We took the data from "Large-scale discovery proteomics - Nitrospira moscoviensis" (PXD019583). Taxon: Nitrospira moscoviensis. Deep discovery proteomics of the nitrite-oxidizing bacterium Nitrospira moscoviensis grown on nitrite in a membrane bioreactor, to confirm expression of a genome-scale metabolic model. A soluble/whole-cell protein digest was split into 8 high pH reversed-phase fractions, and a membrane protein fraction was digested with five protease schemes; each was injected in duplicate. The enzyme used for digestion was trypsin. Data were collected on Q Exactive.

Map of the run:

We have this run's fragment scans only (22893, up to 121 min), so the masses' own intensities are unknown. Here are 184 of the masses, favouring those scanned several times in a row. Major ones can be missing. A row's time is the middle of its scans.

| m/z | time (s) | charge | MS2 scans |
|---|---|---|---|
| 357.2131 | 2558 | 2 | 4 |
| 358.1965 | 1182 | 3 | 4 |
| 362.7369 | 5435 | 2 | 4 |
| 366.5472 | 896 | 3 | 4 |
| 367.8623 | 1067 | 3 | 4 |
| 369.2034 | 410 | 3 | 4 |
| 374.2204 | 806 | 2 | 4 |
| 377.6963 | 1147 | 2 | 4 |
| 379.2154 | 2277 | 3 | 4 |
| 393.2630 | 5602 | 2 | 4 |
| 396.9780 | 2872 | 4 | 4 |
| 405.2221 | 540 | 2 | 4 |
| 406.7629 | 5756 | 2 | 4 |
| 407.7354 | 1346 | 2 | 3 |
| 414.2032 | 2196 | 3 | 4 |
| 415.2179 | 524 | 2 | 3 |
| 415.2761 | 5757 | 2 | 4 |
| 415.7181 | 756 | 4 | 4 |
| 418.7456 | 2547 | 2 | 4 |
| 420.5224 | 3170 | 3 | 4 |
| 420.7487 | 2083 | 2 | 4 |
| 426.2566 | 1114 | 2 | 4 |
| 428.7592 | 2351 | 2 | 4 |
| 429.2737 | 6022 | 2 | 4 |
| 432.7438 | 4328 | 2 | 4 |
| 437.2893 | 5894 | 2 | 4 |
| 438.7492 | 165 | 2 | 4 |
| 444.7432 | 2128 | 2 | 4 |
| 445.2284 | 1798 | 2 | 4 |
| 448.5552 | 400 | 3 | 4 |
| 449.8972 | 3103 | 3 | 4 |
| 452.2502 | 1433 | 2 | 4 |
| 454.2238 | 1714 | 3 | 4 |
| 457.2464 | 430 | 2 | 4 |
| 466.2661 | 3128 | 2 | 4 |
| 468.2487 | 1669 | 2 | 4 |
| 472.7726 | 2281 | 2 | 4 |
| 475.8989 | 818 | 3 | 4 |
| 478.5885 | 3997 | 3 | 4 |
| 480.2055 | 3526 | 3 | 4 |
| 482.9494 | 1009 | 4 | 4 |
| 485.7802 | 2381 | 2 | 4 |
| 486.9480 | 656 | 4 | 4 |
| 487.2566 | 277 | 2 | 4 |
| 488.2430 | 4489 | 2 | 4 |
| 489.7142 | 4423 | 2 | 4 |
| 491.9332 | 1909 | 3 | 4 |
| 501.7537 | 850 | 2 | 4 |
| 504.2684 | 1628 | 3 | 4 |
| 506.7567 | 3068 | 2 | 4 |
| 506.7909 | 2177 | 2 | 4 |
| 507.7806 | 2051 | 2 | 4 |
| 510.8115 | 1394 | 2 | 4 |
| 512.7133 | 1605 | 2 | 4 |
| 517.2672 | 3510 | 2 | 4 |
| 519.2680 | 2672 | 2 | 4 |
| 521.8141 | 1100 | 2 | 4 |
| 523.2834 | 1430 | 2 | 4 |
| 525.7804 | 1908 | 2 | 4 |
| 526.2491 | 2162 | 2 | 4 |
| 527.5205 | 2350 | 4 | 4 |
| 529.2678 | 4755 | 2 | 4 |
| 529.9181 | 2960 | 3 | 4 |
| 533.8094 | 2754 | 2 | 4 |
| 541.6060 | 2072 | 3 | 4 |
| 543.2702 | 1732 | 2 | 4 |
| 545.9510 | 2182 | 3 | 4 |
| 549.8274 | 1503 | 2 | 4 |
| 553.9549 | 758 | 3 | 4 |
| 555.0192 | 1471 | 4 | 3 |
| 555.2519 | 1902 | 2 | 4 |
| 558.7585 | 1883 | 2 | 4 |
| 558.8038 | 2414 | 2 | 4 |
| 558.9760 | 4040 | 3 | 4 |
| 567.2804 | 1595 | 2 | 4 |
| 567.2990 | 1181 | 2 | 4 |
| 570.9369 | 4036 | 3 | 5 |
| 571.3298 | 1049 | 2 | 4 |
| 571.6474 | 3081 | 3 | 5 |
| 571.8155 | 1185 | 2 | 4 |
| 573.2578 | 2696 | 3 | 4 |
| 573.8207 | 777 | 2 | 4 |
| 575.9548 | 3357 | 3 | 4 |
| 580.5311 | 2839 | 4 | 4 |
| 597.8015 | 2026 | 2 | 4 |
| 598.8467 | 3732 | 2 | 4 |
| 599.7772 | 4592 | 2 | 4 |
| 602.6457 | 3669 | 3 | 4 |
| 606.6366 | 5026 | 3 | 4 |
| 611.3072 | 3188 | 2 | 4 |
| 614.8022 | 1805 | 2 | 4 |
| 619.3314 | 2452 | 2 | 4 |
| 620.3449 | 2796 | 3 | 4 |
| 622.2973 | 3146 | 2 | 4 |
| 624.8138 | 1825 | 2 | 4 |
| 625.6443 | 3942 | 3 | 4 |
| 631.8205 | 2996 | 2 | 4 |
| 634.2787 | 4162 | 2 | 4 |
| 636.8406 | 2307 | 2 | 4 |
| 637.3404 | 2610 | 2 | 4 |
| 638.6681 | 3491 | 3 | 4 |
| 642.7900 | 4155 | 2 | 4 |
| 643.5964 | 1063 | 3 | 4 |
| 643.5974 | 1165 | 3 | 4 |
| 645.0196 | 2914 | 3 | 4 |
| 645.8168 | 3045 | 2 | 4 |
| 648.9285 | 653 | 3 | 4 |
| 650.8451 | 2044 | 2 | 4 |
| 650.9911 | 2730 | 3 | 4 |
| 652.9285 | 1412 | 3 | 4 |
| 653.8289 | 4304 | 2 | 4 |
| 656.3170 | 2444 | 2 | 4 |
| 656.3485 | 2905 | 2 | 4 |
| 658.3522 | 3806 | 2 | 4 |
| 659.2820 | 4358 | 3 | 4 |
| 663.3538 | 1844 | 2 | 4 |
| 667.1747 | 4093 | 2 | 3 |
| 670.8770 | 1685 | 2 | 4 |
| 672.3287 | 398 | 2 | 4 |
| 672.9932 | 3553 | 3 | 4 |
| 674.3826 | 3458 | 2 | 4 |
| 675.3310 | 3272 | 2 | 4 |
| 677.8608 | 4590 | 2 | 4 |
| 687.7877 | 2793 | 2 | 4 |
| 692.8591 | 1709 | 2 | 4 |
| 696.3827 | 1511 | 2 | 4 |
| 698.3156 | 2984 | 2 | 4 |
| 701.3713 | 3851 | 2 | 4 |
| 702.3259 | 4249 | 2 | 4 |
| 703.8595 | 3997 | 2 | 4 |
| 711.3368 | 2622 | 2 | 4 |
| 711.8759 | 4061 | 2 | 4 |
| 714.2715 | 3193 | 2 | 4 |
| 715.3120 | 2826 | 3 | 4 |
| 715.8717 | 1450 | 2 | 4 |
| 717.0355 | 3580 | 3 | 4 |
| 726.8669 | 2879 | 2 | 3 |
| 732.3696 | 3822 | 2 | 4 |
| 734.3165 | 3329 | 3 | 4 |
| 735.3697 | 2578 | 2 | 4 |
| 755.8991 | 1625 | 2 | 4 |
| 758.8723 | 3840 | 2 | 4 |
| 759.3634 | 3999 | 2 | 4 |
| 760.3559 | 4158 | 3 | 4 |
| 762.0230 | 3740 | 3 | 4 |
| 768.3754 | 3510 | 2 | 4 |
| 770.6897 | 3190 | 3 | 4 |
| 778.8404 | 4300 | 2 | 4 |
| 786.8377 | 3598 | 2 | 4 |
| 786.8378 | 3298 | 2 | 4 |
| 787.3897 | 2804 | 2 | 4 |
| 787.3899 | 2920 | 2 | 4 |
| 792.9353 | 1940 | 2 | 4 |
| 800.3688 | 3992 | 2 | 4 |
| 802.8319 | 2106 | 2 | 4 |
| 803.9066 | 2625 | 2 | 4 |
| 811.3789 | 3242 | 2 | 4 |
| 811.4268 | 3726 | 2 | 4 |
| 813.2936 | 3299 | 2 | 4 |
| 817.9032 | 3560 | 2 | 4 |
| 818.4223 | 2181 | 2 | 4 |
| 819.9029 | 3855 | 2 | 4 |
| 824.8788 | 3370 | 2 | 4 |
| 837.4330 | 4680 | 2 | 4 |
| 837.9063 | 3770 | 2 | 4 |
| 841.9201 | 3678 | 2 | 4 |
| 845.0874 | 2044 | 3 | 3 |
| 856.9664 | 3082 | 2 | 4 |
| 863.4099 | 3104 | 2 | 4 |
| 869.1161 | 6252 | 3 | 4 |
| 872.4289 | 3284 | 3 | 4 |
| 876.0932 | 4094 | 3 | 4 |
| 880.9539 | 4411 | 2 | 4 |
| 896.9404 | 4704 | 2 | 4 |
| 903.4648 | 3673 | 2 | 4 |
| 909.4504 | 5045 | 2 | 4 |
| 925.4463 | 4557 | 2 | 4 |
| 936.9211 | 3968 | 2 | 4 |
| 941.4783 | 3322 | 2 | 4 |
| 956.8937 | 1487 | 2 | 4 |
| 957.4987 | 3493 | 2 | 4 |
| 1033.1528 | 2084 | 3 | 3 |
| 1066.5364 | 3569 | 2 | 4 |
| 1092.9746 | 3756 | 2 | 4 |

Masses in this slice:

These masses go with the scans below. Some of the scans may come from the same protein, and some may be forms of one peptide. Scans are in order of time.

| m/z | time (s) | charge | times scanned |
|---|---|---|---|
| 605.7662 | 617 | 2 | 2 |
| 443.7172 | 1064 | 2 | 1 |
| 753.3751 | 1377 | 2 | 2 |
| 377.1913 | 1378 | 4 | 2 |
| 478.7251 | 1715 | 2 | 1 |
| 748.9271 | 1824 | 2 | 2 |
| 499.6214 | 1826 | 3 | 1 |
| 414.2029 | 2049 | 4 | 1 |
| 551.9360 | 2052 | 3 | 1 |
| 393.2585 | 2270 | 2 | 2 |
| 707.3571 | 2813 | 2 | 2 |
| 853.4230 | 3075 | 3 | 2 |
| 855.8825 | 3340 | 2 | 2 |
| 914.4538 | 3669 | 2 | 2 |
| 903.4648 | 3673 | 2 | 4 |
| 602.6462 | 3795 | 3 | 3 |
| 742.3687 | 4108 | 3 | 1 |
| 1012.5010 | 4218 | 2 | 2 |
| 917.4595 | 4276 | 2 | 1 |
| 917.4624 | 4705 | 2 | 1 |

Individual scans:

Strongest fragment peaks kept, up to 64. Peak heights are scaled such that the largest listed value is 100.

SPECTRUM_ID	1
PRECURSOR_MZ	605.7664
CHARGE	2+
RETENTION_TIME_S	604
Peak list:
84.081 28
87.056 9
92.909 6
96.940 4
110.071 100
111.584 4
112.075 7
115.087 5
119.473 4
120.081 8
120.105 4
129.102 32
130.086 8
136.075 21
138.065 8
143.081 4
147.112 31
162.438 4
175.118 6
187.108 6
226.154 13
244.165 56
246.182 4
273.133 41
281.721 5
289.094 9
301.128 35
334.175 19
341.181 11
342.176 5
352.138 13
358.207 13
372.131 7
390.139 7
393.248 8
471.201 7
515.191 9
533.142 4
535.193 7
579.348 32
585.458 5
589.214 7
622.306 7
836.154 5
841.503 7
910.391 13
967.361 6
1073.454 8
Peak labels: y1 at 147.112, y2 at 244.165, y3 at 358.207, y5 at 622.306, y7 at 910.391, y8 at 1073.454, b2 at 301.128, b4 at 589.214, b7 at 967.361, y1-H2O at 129.102, y1-NH3 at 130.086, y2-H2O at 226.154, y3-NH3 at 341.181, a2 at 273.133, int(C[+57.0215]Q) at 289.094, int(C[+57.0215]QT-H2O) at 372.131, int(C[+57.0215]QT) at 390.139, immonium K-NH3 at 84.081, immonium N at 87.056, immonium H at 110.071, immonium Y at 136.075
Matches:
1. HYC[+57.0215]QTYNPK (99%)

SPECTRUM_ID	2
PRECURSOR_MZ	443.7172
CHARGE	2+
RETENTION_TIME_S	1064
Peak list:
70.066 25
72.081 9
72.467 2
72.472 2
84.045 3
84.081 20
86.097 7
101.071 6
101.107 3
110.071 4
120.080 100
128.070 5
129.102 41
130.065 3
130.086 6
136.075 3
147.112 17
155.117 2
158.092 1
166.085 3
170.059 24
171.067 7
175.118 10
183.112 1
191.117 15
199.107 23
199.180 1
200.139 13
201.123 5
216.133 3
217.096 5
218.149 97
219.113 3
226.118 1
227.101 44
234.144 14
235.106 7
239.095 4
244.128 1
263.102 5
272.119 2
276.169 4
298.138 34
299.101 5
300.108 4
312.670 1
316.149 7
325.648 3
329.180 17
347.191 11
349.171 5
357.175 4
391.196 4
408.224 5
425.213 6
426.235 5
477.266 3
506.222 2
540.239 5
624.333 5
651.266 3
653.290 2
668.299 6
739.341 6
Peak labels: y1 at 147.112, y2 at 234.144, y3 at 349.171, y4 at 477.266, y5 at 624.333, y5 2+ at 312.670, b2 at 263.102, b5 at 653.290, y1-H2O at 129.102, y1-NH3 at 130.086, y2-H2O at 216.133, a2 at 235.106, int(DFK) at 391.196, int(DFKD) at 506.222, immonium K-NH3 at 84.081, immonium K at 101.107, immonium F at 120.080
Matches:
1. FDFKDSK (99%)

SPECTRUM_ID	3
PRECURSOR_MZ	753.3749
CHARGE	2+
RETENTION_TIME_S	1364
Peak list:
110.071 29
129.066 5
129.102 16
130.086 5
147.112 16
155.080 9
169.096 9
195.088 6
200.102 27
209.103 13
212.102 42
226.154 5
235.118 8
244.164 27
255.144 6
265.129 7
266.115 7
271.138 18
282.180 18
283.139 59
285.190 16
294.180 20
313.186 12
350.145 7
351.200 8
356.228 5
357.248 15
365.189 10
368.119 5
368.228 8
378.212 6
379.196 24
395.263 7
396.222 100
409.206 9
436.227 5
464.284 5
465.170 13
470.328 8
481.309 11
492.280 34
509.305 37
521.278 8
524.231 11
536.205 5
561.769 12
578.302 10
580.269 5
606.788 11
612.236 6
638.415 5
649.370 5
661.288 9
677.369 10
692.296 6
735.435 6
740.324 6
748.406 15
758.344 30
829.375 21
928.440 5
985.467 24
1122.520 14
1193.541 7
Peak labels: y1 at 147.112, y2 at 294.180, y3 at 409.206, y4 at 524.231, y5 at 661.288, y6 at 758.344, y7 at 829.375, y8 at 928.440, y9 at 985.467, y10 at 1122.520, y10 2+ at 561.769, b2 at 129.066, b3 at 200.102, b4 at 313.186, b6 at 521.278, b7 at 578.302, b8 at 677.369, b9 at 748.406, b13 2+ at 606.788, y1-H2O at 129.102, y1-NH3 at 130.086, y6-H2O at 740.324, a4 at 285.190, a8 at 649.370, int(PHD) at 350.145, int(AHGV) at 365.189, int(HDD) at 368.119, int(PHDD) at 465.170, int(PHDDF) at 612.236, immonium H at 110.071
Matches:
1. AGAIAHGVAPHDDFK (99%)

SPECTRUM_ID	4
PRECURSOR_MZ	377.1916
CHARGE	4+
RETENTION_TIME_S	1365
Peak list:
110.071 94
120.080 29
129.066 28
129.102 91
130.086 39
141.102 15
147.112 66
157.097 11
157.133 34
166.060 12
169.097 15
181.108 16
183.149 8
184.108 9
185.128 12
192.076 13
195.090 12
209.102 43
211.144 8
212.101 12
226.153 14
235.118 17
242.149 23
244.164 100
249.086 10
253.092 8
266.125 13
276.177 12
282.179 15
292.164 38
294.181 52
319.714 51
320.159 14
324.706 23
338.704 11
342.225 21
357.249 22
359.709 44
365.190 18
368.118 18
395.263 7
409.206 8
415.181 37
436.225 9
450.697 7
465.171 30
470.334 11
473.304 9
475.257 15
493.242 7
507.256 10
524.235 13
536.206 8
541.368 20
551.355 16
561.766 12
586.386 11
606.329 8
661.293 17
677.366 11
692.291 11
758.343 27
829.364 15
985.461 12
Same neutral mass as scan 3, at another charge and at about the same time. The peaks in common include that scan's y1, y2, y3, y4, y5, y6, y9 and y10 2+.
Peak labels: y1 at 147.112, y2 at 294.181, y3 at 409.206, y4 at 524.235, y5 at 661.293, y6 at 758.343, y9 at 985.461, y9 2+ at 493.242, y10 2+ at 561.766, y12 3+ at 436.225, b2 at 129.066, b8 at 677.366, y1-H2O at 129.102, y1-NH3 at 130.086, int(GAI) at 242.149, int(AHG) at 266.125, int(AHGV) at 365.190, int(HDD) at 368.118, int(PHDD) at 465.171, immonium H at 110.071, immonium F at 120.080
Matches:
1. AGAIAHGVAPHDDFK (99%)

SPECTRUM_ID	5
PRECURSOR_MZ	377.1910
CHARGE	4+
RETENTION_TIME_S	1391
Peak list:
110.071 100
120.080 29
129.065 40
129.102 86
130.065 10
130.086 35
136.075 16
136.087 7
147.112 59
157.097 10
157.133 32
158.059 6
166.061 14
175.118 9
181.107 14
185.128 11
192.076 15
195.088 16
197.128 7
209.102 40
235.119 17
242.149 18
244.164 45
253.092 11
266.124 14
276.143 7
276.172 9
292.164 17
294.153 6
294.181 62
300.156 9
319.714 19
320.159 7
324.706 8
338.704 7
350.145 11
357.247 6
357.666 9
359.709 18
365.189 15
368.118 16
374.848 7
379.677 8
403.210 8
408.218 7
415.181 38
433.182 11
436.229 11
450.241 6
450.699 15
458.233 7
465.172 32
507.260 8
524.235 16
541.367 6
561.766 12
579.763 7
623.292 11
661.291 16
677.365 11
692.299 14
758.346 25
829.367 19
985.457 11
The same neutral mass as scan 3, in a different charge state and at about the same time. Recurring here: that scan's b2, b8, y1, y2, y4, y5, y6 and y10 2+.
Peak labels: y1 at 147.112, y2 at 294.181, y4 at 524.235, y5 at 661.291, y6 at 758.346, y6 2+ at 379.677, y10 2+ at 561.766, y10 3+ at 374.848, b2 at 129.065, b8 at 677.365, y1-H2O at 129.102, y1-NH3 at 130.086, y2-H2O at 276.172, int(GAI) at 242.149, int(AHG) at 266.124, int(HGV) at 294.153, int(PHD) at 350.145, int(AHGV) at 365.189, int(HDD) at 368.118, int(PHDD) at 465.172, immonium H at 110.071, immonium F at 120.080
Matches:
1. AGAIAHGVAPHDDFK (99%)

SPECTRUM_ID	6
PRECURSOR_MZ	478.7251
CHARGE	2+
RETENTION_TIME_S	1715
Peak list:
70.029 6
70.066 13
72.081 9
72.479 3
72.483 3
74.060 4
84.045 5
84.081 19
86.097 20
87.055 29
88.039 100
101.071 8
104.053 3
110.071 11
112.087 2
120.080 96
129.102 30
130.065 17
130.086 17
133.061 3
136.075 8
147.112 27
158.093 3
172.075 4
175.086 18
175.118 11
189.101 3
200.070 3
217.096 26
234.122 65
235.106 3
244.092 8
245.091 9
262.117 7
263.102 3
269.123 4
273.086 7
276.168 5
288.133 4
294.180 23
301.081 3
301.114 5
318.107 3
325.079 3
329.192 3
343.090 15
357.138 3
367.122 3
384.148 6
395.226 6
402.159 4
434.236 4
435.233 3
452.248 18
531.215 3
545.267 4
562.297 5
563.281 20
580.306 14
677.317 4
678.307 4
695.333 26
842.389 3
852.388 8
Peak labels: y1 at 147.112, y2 at 294.180, y3 at 395.226, y4 at 452.248, y5 at 580.306, y6 at 695.333, b2 at 262.117, y1-H2O at 129.102, y1-NH3 at 130.086, y2-H2O at 276.168, y4-H2O at 434.236, y5-H2O at 562.297, y5-NH3 at 563.281, y6-H2O at 677.317, y6-NH3 at 678.307, b2-NH3 at 245.091, a1 at 87.055, a2 at 234.122, int(FN[+0.9840]-CO) at 235.106, int(N[+0.9840]Q) at 244.092, int(FN[+0.9840]) at 263.102, int(N[+0.9840]QG) at 301.114, int(N[+0.9840]QGT) at 402.159, immonium T at 74.060, immonium Q-NH3 at 84.045, immonium K-NH3 at 84.081, immonium Q at 101.071, immonium F at 120.080
Matches:
1. NFN[+0.9840]QGTFK (99%)

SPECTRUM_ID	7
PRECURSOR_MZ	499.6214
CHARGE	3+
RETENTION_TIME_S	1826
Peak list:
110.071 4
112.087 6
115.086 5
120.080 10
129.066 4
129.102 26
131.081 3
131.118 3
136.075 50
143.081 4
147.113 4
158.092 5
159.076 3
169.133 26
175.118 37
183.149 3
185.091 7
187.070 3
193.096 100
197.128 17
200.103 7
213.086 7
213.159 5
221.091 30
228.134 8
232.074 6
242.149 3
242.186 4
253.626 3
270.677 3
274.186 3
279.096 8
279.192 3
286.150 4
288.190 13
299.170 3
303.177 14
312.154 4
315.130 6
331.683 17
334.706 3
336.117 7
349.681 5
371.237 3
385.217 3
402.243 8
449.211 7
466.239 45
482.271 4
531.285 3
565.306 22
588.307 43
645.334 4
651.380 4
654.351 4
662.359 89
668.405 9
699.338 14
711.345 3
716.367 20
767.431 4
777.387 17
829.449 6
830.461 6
Peak labels: y1 at 175.118, y2 at 274.186, y3 at 402.243, y4 at 531.285, y5 at 588.307, y6 at 716.367, y7 at 829.449, b2 at 242.186, b5 2+ at 270.677, b6 at 668.405, b6 2+ at 334.706, y1-NH3 at 158.092, y3-NH3 at 385.217, y6-NH3 at 699.338, y6-H2O 2+ at 349.681, b6-NH3 at 651.380, int(VQA) at 299.170, int(QGE) at 315.130, immonium R-NH3 at 112.087
Matches:
1. LKVQAQIQGEQVR (99%)

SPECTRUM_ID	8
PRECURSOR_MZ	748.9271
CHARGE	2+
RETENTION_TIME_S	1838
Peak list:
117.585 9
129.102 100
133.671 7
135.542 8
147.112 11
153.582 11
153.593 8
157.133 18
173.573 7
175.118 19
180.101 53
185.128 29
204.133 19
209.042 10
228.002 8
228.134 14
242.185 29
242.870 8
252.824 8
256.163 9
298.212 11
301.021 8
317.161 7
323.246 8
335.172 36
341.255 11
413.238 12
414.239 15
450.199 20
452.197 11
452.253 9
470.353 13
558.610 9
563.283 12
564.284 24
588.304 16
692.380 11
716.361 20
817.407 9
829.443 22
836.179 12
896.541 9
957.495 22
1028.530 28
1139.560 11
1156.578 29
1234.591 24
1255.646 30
Same neutral mass as scan 7, at another charge and at about the same time. Recurring here: that scan's b2, y1, y5, y6 and y7.
Peak labels: y1 at 175.118, y5 at 588.304, y6 at 716.361, y7 at 829.443, y8 at 957.495, y9 at 1028.530, y10 at 1156.578, y11 at 1255.646, y12 2+ at 692.380, b2 at 242.185, b3 at 341.255, y10-NH3 at 1139.560, b3-H2O at 323.246
Matches:
1. LKVQAQIQGEQVR (99%)

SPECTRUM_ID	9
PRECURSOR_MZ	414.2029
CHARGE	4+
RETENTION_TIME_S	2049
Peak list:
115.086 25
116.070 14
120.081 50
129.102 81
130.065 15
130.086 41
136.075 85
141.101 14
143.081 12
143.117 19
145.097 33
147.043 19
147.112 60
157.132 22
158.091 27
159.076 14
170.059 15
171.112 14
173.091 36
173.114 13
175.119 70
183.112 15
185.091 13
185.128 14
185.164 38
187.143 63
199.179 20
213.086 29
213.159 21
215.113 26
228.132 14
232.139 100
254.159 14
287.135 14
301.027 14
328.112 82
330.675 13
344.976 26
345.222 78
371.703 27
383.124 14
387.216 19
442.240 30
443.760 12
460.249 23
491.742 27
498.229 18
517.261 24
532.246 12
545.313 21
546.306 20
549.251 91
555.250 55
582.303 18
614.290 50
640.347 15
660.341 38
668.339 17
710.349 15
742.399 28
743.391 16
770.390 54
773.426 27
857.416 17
Peak labels: y1 at 175.119, y2 at 232.139, y3 at 345.222, y3 2+ at 173.114, y4 at 460.249, b4 at 546.306, b6 at 770.390, b8 2+ at 491.742, b9 2+ at 549.251, y1-NH3 at 158.091, y2-NH3 at 215.113, y4-H2O at 442.240, a6 at 742.399, int(PDD) at 328.112, immonium F at 120.081
Matches:
1. IRFESHPDDPDLGR (99%)

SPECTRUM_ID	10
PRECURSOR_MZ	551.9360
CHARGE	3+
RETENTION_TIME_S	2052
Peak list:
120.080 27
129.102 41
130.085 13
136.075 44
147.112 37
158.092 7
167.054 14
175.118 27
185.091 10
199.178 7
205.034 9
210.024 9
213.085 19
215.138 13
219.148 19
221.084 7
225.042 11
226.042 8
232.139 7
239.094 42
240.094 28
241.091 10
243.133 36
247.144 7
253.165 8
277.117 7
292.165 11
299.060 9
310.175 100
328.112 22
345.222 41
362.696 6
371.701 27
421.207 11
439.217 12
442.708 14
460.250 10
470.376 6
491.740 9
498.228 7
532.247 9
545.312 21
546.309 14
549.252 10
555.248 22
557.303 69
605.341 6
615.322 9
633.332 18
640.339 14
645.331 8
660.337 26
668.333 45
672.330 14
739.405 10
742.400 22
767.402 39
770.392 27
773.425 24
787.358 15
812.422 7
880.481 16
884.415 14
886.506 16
The same neutral mass as scan 9, in a different charge state and at about the same time. The peaks in common include scan 9's b4, b6, b8 2+, b9 2+, y1, y2, y3 and y4.
Peak labels: y1 at 175.118, y2 at 232.139, y3 at 345.222, y4 at 460.250, y5 at 557.303, y6 at 672.330, y7 at 787.358, y8 at 884.415, y8 2+ at 442.708, b4 at 546.309, b5 at 633.332, b6 at 770.392, b8 2+ at 491.740, b9 2+ at 549.252, y1-NH3 at 158.092, b2-NH3 at 253.165, b5-H2O at 615.322, a5 at 605.341, a6 at 742.400, int(PDD) at 328.112, immonium F at 120.080
Matches:
1. IRFESHPDDPDLGR (99%)

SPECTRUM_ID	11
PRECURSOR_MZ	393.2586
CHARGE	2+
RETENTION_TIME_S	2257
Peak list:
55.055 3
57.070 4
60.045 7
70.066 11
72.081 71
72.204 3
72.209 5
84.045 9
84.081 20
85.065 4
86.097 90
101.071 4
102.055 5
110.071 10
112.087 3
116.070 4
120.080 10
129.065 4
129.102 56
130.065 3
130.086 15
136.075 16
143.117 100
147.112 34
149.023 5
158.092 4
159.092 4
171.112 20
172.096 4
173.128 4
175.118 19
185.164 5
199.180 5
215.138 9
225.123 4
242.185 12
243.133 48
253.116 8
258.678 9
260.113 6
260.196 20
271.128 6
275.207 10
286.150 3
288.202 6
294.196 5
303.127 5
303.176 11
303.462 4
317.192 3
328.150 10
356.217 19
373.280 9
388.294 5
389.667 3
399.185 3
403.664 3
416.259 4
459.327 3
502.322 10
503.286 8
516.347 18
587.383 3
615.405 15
Peak labels: y1 at 147.112, y2 at 260.196, y3 at 373.280, y4 at 502.322, y5 at 615.405, b2 at 171.112, y1-H2O at 129.102, y1-NH3 at 130.086, y2-H2O at 242.185, a2 at 143.117, int(IE-CO) at 215.138, int(IE-H2O) at 225.123, int(IE) at 243.133, int(IEI) at 356.217, immonium V at 72.081, immonium E-H2O at 84.045, immonium K-NH3 at 84.081, immonium L/I at 86.097, immonium E at 102.055
Matches:
1. AVIEIIK (90%)
2. LGLELLK (5%)
Another sequence also explains some of the peaks.

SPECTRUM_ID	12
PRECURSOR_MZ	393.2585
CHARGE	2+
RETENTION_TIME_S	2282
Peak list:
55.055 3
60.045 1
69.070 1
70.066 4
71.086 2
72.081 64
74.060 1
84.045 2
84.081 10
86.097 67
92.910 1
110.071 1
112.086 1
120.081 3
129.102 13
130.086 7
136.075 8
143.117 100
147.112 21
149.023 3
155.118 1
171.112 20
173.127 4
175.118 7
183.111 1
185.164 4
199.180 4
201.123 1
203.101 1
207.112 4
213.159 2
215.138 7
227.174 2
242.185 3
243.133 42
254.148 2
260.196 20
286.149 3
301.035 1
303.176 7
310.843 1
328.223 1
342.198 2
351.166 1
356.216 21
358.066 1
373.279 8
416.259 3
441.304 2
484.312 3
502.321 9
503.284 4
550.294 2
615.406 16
Same precursor as scan 11 and at about the same time. The peaks in common include that scan's b2, y1, y2, y3, y4 and y5.
Peak labels: y1 at 147.112, y2 at 260.196, y3 at 373.279, y4 at 502.321, y5 at 615.406, b2 at 171.112, y1-H2O at 129.102, y1-NH3 at 130.086, y2-H2O at 242.185, y4-H2O at 484.312, a2 at 143.117, int(VI-CO) at 185.164, int(II-CO) at 199.180, int(VI) at 213.159, int(IE-CO) at 215.138, int(II) at 227.174, int(IE) at 243.133, int(VIE) at 342.198, int(IEI) at 356.216, immonium V at 72.081, immonium E-H2O at 84.045, immonium K-NH3 at 84.081, immonium L/I at 86.097
Matches:
1. AVIEIIK (90%)
2. LGLELLK (10%)
Another sequence also explains some of the peaks.

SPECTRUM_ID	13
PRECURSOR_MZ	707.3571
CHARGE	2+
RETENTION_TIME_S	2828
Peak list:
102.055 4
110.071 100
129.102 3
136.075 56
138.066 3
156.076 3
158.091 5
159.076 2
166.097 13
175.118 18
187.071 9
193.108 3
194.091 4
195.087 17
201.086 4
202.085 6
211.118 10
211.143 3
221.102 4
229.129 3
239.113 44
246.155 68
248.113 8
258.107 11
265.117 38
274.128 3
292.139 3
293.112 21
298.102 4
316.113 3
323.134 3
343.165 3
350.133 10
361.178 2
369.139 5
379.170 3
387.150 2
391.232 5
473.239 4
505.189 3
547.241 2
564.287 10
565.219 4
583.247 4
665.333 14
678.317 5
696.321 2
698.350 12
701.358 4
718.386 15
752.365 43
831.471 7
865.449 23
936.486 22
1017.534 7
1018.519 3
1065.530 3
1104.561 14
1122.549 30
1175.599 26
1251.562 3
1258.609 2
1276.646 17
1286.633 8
Peak labels: y1 at 175.118, y2 at 246.155, y3 at 361.178, y6 at 718.386, y7 at 831.471, y9 at 1017.534, y10 at 1104.561, y11 at 1175.599, y12 at 1276.646, b2 at 239.113, b6 at 583.247, b7 at 696.321, y1-NH3 at 158.091, y2-NH3 at 229.129, y3-H2O at 343.165, y6-NH3 at 701.358, b2-H2O at 221.102, b3-H2O at 292.139, b4-H2O at 379.170, b7-H2O at 678.317, a2 at 211.118, precursor-H2O 2+ at 698.350, int(AS) at 159.076, int(GE) at 187.071, int(LP) at 211.143, int(PLFD) at 473.239, immonium E at 102.055, immonium H at 110.071
Matches:
1. HTASGELPLFDAR (99%)
Further peaks fit a co-eluting peptide: YEGEALSTGFNAR [z=2] - b2 at 293.112, b3 at 350.133, y5 at 564.287, y6 at 665.333, y7 at 752.365, y8 at 865.449, y9 at 936.486, y10 at 1065.530, y11 at 1122.549

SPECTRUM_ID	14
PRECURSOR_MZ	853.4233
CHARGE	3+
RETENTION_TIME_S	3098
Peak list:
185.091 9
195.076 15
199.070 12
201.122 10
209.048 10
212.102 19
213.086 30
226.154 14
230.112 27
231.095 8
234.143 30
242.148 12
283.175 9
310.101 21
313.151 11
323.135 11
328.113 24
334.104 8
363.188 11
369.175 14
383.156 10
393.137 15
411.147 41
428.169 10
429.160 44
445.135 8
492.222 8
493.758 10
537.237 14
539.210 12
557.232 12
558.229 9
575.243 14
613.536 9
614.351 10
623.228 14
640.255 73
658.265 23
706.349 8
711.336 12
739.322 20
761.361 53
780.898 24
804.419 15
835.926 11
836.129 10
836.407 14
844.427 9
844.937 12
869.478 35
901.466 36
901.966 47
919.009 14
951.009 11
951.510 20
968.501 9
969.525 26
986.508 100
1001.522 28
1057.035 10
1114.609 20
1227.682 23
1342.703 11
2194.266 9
Peak labels: y2 at 234.143, y3 at 363.188, y4 at 492.222, y7 at 761.361, y9 at 986.508, y9 2+ at 493.758, y10 at 1114.609, y11 at 1227.682, y11 2+ at 614.351, y12 at 1342.703, y14 2+ at 780.898, y15 2+ at 844.937, y16 2+ at 901.466, y17 2+ at 951.009, y18 2+ at 1001.522, b2 at 199.070, b3 at 328.113, b4 at 429.160, b6 at 658.265, y9-H2O at 968.501, y15-H2O 2+ at 835.926, y15-NH3 2+ at 836.407, y18-CH4SO 2+ at 969.525, y19-NH3 2+ at 1057.035, b3-H2O at 310.101, b4-H2O at 411.147, b5-H2O at 539.210, b6-H2O at 640.255, b7-H2O at 739.322, int(TV) at 201.122, int(TQ-H2O) at 212.102, int(ET-H2O) at 213.086, int(KP) at 226.154, int(TQ) at 230.112, int(ET) at 231.095, int(LQ) at 242.148, int(M[+15.9949]AD) at 334.104, y16 2+ iso1 at 901.966, y17 2+ iso1 at 951.510
Matches:
1. [-17.0265]-QSETQTVLQM[+15.9949]ADLKPKPATEESK (99%)

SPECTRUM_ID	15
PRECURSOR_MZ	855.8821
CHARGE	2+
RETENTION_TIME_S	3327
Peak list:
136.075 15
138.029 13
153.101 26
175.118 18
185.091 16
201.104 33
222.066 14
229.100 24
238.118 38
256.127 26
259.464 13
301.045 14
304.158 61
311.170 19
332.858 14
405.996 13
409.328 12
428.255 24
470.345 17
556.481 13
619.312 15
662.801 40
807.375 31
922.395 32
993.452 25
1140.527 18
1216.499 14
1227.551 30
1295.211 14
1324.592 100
Peak labels: y1 at 175.118, y2 at 304.158, y5 at 619.312, y7 at 807.375, y8 at 922.395, y9 at 993.452, y10 at 1140.527, y11 at 1227.551, y12 at 1324.592, y12 2+ at 662.801, b3 at 256.127, b3-H2O at 238.118, int(PS) at 185.091, int(PM-CO) at 201.104, int(PM) at 229.100
Matches:
1. GTPMPSFADSTTVDER (99%)

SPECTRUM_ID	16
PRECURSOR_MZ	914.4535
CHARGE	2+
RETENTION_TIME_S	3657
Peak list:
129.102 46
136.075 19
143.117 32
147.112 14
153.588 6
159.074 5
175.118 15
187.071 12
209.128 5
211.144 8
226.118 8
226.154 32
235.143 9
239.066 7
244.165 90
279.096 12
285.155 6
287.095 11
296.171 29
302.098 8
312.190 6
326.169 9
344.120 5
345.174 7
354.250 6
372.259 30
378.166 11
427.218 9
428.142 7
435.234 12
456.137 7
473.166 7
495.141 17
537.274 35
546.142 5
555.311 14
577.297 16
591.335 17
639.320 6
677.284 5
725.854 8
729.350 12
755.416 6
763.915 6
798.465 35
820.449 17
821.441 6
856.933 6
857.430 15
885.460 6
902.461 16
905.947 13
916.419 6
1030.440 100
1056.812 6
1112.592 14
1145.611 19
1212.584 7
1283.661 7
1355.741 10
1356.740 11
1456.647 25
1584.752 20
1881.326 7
Peak labels: y1 at 147.112, y2 at 244.165, y3 at 372.259, y7 at 798.465, y10 at 1145.611, y12 at 1355.741, y14 2+ at 763.915, y16 2+ at 856.933, b2 at 187.071, b3 at 302.098, b5 at 473.166, b10 at 1030.440, b14 at 1456.647, b15 at 1584.752, y1-H2O at 129.102, y2-H2O at 226.154, y3-H2O at 354.250, b5-NH3 at 456.137, a2 at 159.074, precursor-NH3 2+ at 905.947, int(PL) at 211.144, int(DGN) at 287.095, int(PLT) at 312.190, int(TDK) at 345.174, int(PLTD) at 427.218, int(PLTDK) at 555.311, y12 iso1 at 1356.740
Matches:
1. DADGNPLPIDPLTDKPK with a sodium ion in place of a proton (+21.982 Da); the site is not settled (90%)

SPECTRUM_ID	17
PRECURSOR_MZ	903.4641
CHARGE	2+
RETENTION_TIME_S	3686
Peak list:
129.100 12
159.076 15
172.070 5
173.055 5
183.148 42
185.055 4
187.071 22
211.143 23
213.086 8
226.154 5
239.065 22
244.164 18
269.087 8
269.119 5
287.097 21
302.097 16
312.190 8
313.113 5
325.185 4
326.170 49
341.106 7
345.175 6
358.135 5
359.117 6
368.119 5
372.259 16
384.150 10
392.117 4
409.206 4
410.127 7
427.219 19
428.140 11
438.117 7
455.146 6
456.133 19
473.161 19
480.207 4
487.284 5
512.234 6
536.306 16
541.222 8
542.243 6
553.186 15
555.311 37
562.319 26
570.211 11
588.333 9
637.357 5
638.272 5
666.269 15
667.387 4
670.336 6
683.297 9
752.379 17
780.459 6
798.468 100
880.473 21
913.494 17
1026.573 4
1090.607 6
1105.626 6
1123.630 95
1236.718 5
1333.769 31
Against scan 16, this peptide measures about 21.98 Da lighter. Shared peaks include scan 16's b2, b3, b5, y2, y3 and y7. Shifted by that mass: that scan's y10 to 1123.630, y12 to 1333.769.
Peak labels: y2 at 244.164, y3 at 372.259, y4 at 487.284, y5 at 588.333, y7 at 798.468, y8 at 913.494, y9 at 1026.573, y10 at 1123.630, y10 2+ at 562.319, y11 at 1236.718, y12 at 1333.769, y12 2+ at 667.387, b2 at 187.071, b3 at 302.097, b4 at 359.117, b5 at 473.161, b6 at 570.211, b7 at 683.297, y1-H2O at 129.100, y2-H2O at 226.154, y7-H2O at 780.459, y10-H2O at 1105.626, b4-H2O at 341.106, b5-H2O at 455.146, b5-NH3 at 456.133, b6-NH3 at 553.186, b7-NH3 at 666.269, a2 at 159.076, int(GN) at 172.070, int(DG) at 173.055, int(PL-CO) at 183.148, int(PL) at 211.143, int(DP) at 213.086, int(DGN) at 287.097, int(PLT) at 312.190, int(NPL) at 325.185, int(PID) at 326.170, int(TDK) at 345.175, int(ADGN) at 358.135, int(DGNP) at 384.150, int(DPLT) at 427.219, int(PLPID) at 536.306, int(PLTDK) at 555.311, int(PIDPLT) at 637.357
Matches:
1. DADGNPLPIDPLTDKPK (99%)

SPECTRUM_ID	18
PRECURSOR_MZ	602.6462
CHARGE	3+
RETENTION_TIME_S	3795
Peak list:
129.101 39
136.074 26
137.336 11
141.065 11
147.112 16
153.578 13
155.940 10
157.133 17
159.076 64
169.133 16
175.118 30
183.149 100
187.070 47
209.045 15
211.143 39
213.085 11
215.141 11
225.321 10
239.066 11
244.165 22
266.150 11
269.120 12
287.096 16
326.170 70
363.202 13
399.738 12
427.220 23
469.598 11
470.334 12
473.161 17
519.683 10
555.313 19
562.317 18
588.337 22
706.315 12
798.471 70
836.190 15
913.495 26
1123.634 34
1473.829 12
The same neutral mass as scan 17, at another charge, but 2 min later. Shared peaks include that scan's b2, b5, y2, y5, y7, y8, y10 and y10 2+.
Peak labels: y1 at 147.112, y2 at 244.165, y5 at 588.337, y7 at 798.471, y7 2+ at 399.738, y8 at 913.495, y10 at 1123.634, y10 2+ at 562.317, b2 at 187.070, b5 at 473.161, y1-H2O at 129.101, a2 at 159.076, int(DGN) at 287.096, int(PID) at 326.170, int(DPLT) at 427.220, int(PLTDK) at 555.313
Matches:
1. DADGNPLPIDPLTDKPK (99%)

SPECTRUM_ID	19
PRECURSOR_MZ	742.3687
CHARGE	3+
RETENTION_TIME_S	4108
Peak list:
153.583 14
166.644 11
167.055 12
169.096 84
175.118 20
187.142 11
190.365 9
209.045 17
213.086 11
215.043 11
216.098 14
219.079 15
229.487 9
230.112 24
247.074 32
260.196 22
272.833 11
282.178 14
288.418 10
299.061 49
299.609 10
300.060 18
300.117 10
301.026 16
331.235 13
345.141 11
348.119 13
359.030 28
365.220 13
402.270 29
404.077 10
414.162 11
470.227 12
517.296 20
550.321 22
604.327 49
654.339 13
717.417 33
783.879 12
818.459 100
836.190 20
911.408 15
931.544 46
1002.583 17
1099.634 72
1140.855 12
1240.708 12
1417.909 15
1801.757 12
Peak labels: nothing assigned
Matches: no confident match

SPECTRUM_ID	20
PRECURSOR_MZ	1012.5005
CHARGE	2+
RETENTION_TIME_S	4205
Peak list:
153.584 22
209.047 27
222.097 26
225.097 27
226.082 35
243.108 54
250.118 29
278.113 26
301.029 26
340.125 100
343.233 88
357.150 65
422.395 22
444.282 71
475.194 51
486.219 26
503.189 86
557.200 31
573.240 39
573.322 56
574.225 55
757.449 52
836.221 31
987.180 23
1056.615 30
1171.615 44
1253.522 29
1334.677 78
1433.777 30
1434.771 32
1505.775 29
Peak labels: y3 at 343.233, y4 at 444.282, y5 at 573.322, y7 at 757.449, y11 at 1171.615, y12 at 1334.677, b2 at 243.108, b3 at 357.150, b2-H2O at 225.097, b2-NH3 at 226.082, b3-NH3 at 340.125, b4-NH3 at 503.189, b5-H2O at 573.240, b5-NH3 at 574.225, int(NY-CO) at 250.118, int(NY) at 278.113
Matches:
1. QNNYAVYN[+0.9840]DAIAIETPVK (95%)

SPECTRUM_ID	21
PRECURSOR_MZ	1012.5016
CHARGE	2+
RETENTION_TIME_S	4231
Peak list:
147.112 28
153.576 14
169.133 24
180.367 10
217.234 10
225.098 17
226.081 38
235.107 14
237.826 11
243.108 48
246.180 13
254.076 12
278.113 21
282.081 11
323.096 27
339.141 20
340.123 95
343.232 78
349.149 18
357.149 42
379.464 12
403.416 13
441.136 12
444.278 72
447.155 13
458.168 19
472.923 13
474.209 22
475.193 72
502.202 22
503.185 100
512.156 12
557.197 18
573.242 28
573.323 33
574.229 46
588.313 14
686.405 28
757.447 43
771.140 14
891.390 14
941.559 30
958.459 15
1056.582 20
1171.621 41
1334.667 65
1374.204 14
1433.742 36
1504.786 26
The same precursor as scan 20 and at about the same time. Recurring here: scan 20's b2, b3, y3, y4, y5, y7, y11 and y12.
Peak labels: y1 at 147.112, y2 at 246.180, y3 at 343.232, y4 at 444.278, y5 at 573.323, y6 at 686.405, y7 at 757.447, y9 at 941.559, y10 at 1056.582, y11 at 1171.621, y12 at 1334.667, y13 at 1433.742, y14 at 1504.786, b2 at 243.108, b3 at 357.149, b2-H2O at 225.098, b2-NH3 at 226.081, b3-H2O at 339.141, b3-NH3 at 340.123, b4-H2O at 502.202, b4-NH3 at 503.185, b5-H2O at 573.242, b5-NH3 at 574.229, int(YA) at 235.107, int(NY) at 278.113, int(NYA) at 349.149
Matches:
1. QNNYAVYN[+0.9840]DAIAIETPVK (99%)

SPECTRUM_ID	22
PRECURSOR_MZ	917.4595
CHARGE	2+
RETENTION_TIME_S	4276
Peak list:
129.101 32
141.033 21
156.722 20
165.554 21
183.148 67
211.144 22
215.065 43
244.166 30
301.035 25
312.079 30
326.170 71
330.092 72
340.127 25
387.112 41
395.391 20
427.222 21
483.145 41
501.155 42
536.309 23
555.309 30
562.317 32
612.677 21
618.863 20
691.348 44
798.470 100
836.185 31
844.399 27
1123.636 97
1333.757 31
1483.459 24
Relative to scan 18, the neutral mass is about 27.99 Da heavier. The peaks in common include scan 18's y2, y7, y10 and y10 2+. Moved by the same mass: that scan's b5 to 501.155.
Peak labels: y2 at 244.166, y7 at 798.470, y10 at 1123.636, y10 2+ at 562.317, y11 2+ at 618.863, y12 at 1333.757, b2 at 215.065, b3 at 330.092, b4 at 387.112, b5 at 501.155, b16 2+ at 844.399, y1-H2O at 129.101, b3-H2O at 312.079, b5-H2O at 483.145, int(PL-CO) at 183.148, int(PL) at 211.144, int(PID) at 326.170, int(PLPID) at 536.309, int(PLTDK) at 555.309
Matches:
1. [+27.9949]-DADGNPLPIDPLTDKPK (85%)
2. anything else (15%)

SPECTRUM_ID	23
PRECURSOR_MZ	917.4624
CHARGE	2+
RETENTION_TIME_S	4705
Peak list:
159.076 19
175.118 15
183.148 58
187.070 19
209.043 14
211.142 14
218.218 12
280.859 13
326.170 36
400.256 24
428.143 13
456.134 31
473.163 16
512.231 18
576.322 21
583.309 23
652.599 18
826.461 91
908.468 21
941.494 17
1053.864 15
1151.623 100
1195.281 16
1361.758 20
Peak labels: y3 at 400.256, y7 at 826.461, y8 at 941.494, y10 at 1151.623, y10 2+ at 576.322, y12 at 1361.758, b2 at 187.070, b5 at 473.163, b5-NH3 at 456.134, a2 at 159.076, precursor-H2O 2+ at 908.468, int(PL-CO) at 183.148, int(PL) at 211.142, int(PID) at 326.170, int(PLTDK[+27.9949]) at 583.309
Matches:
1. DADGNPLPIDPLTDK[+27.9949]PK (35%)
2. DADGNPLPIDPLTDKPK[+27.9949] (5%)
3. anything else (60%)
The site of the modification is ambiguous.

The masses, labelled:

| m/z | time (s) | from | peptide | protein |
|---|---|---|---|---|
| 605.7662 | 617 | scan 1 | HYC[+57.0215]QTYNPK | Appr-1-p processing enzyme family protein (A0A0K2G7B8) |
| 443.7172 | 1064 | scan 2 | FDFKDSK | Nucleotide-binding protein NITMOv2_0611 (A0A0K2G8W6) |
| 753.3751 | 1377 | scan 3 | AGAIAHGVAPHDDFK | Appr-1-p processing enzyme family protein (A0A0K2G7B8) |
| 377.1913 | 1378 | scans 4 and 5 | AGAIAHGVAPHDDFK | Appr-1-p processing enzyme family protein (A0A0K2G7B8) |
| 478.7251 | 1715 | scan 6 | NFN[+0.9840]QGTFK | Putative Nitrite oxidoreductase, cytochrome c containing membrane subunit (A0A0K2GHE3) |
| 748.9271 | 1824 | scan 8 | LKVQAQIQGEQVR | Nucleotide-binding protein NITMOv2_0611 (A0A0K2G8W6) |
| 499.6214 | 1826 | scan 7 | LKVQAQIQGEQVR | Nucleotide-binding protein NITMOv2_0611 (A0A0K2G8W6) |
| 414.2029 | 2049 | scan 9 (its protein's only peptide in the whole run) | IRFESHPDDPDLGR | Uncharacterized protein (A0A0K2G7W3) (rests on one peptide) |
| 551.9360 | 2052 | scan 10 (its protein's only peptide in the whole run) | IRFESHPDDPDLGR | Uncharacterized protein (A0A0K2G7W3) (rests on one peptide) |
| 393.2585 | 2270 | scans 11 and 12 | AVIEIIK | Nucleotide-binding protein NITMOv2_0611 (A0A0K2G8W6) |
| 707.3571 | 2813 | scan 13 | HTASGELPLFDAR | Putative Nitrite oxidoreductase, cytochrome c containing membrane subunit (A0A0K2GHE3) |
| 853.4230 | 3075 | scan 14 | [-17.0265]-QSETQTVLQM[+15.9949]ADLKPKPATEESK | Putative Nitrite oxidoreductase, cytochrome c containing membrane subunit (A0A0K2GHE3) |
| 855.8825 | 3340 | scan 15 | GTPMPSFADSTTVDER | Putative Nitrite oxidoreductase, cytochrome c containing membrane subunit (A0A0K2GHE3) |
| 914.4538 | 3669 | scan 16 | DADGNPLPIDPLTDKPK and a sodium ion in place of a proton (+21.982 Da), position not fixed by the fragments | Putative Nitrite oxidoreductase, cytochrome c containing membrane subunit (A0A0K2GHE3) |
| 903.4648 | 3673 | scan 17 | DADGNPLPIDPLTDKPK | Putative Nitrite oxidoreductase, cytochrome c containing membrane subunit (A0A0K2GHE3) |
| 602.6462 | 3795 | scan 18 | DADGNPLPIDPLTDKPK | Putative Nitrite oxidoreductase, cytochrome c containing membrane subunit (A0A0K2GHE3) |
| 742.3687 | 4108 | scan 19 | unlabelled | - |
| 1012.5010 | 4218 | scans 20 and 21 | QNNYAVYN[+0.9840]DAIAIETPVK | Putative Nitrite oxidoreductase, cytochrome c containing membrane subunit (A0A0K2GHE3) |
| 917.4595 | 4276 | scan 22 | [+27.9949]-DADGNPLPIDPLTDKPK | Putative Nitrite oxidoreductase, cytochrome c containing membrane subunit (A0A0K2GHE3) |
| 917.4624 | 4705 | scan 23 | DADGNPLPIDPLTDK[+27.9949]PK (only a guess) | Putative Nitrite oxidoreductase, cytochrome c containing membrane subunit (A0A0K2GHE3), if the peptide is right |

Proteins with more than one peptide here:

- Scans 1, 3, 4 and 5: 2 peptides of Appr-1-p processing enzyme family protein (NITMOv2_0033, A0A0K2G7B8). These scans cover residues 14-28 and 48-56 of its 161 residues.
- Scans 2, 7, 8, 11 and 12: 3 peptides of Nucleotide-binding protein NITMOv2_0611 (NITMOv2_0611, A0A0K2G8W6). These scans cover residues 33-39, 63-69 and 122-134 of its 165 residues.
- Scans 6, 13, 14, 15, 16, 17, 18, 20, 21 and 22: 6 peptides of Putative Nitrite oxidoreductase, cytochrome c containing membrane subunit (NITMOv2_3640, A0A0K2GHE3). These scans cover residues 89-96, 99-111, 166-188, 259-274, 288-304 and 412-429 of its 591 residues. Scan 23 may belong here too.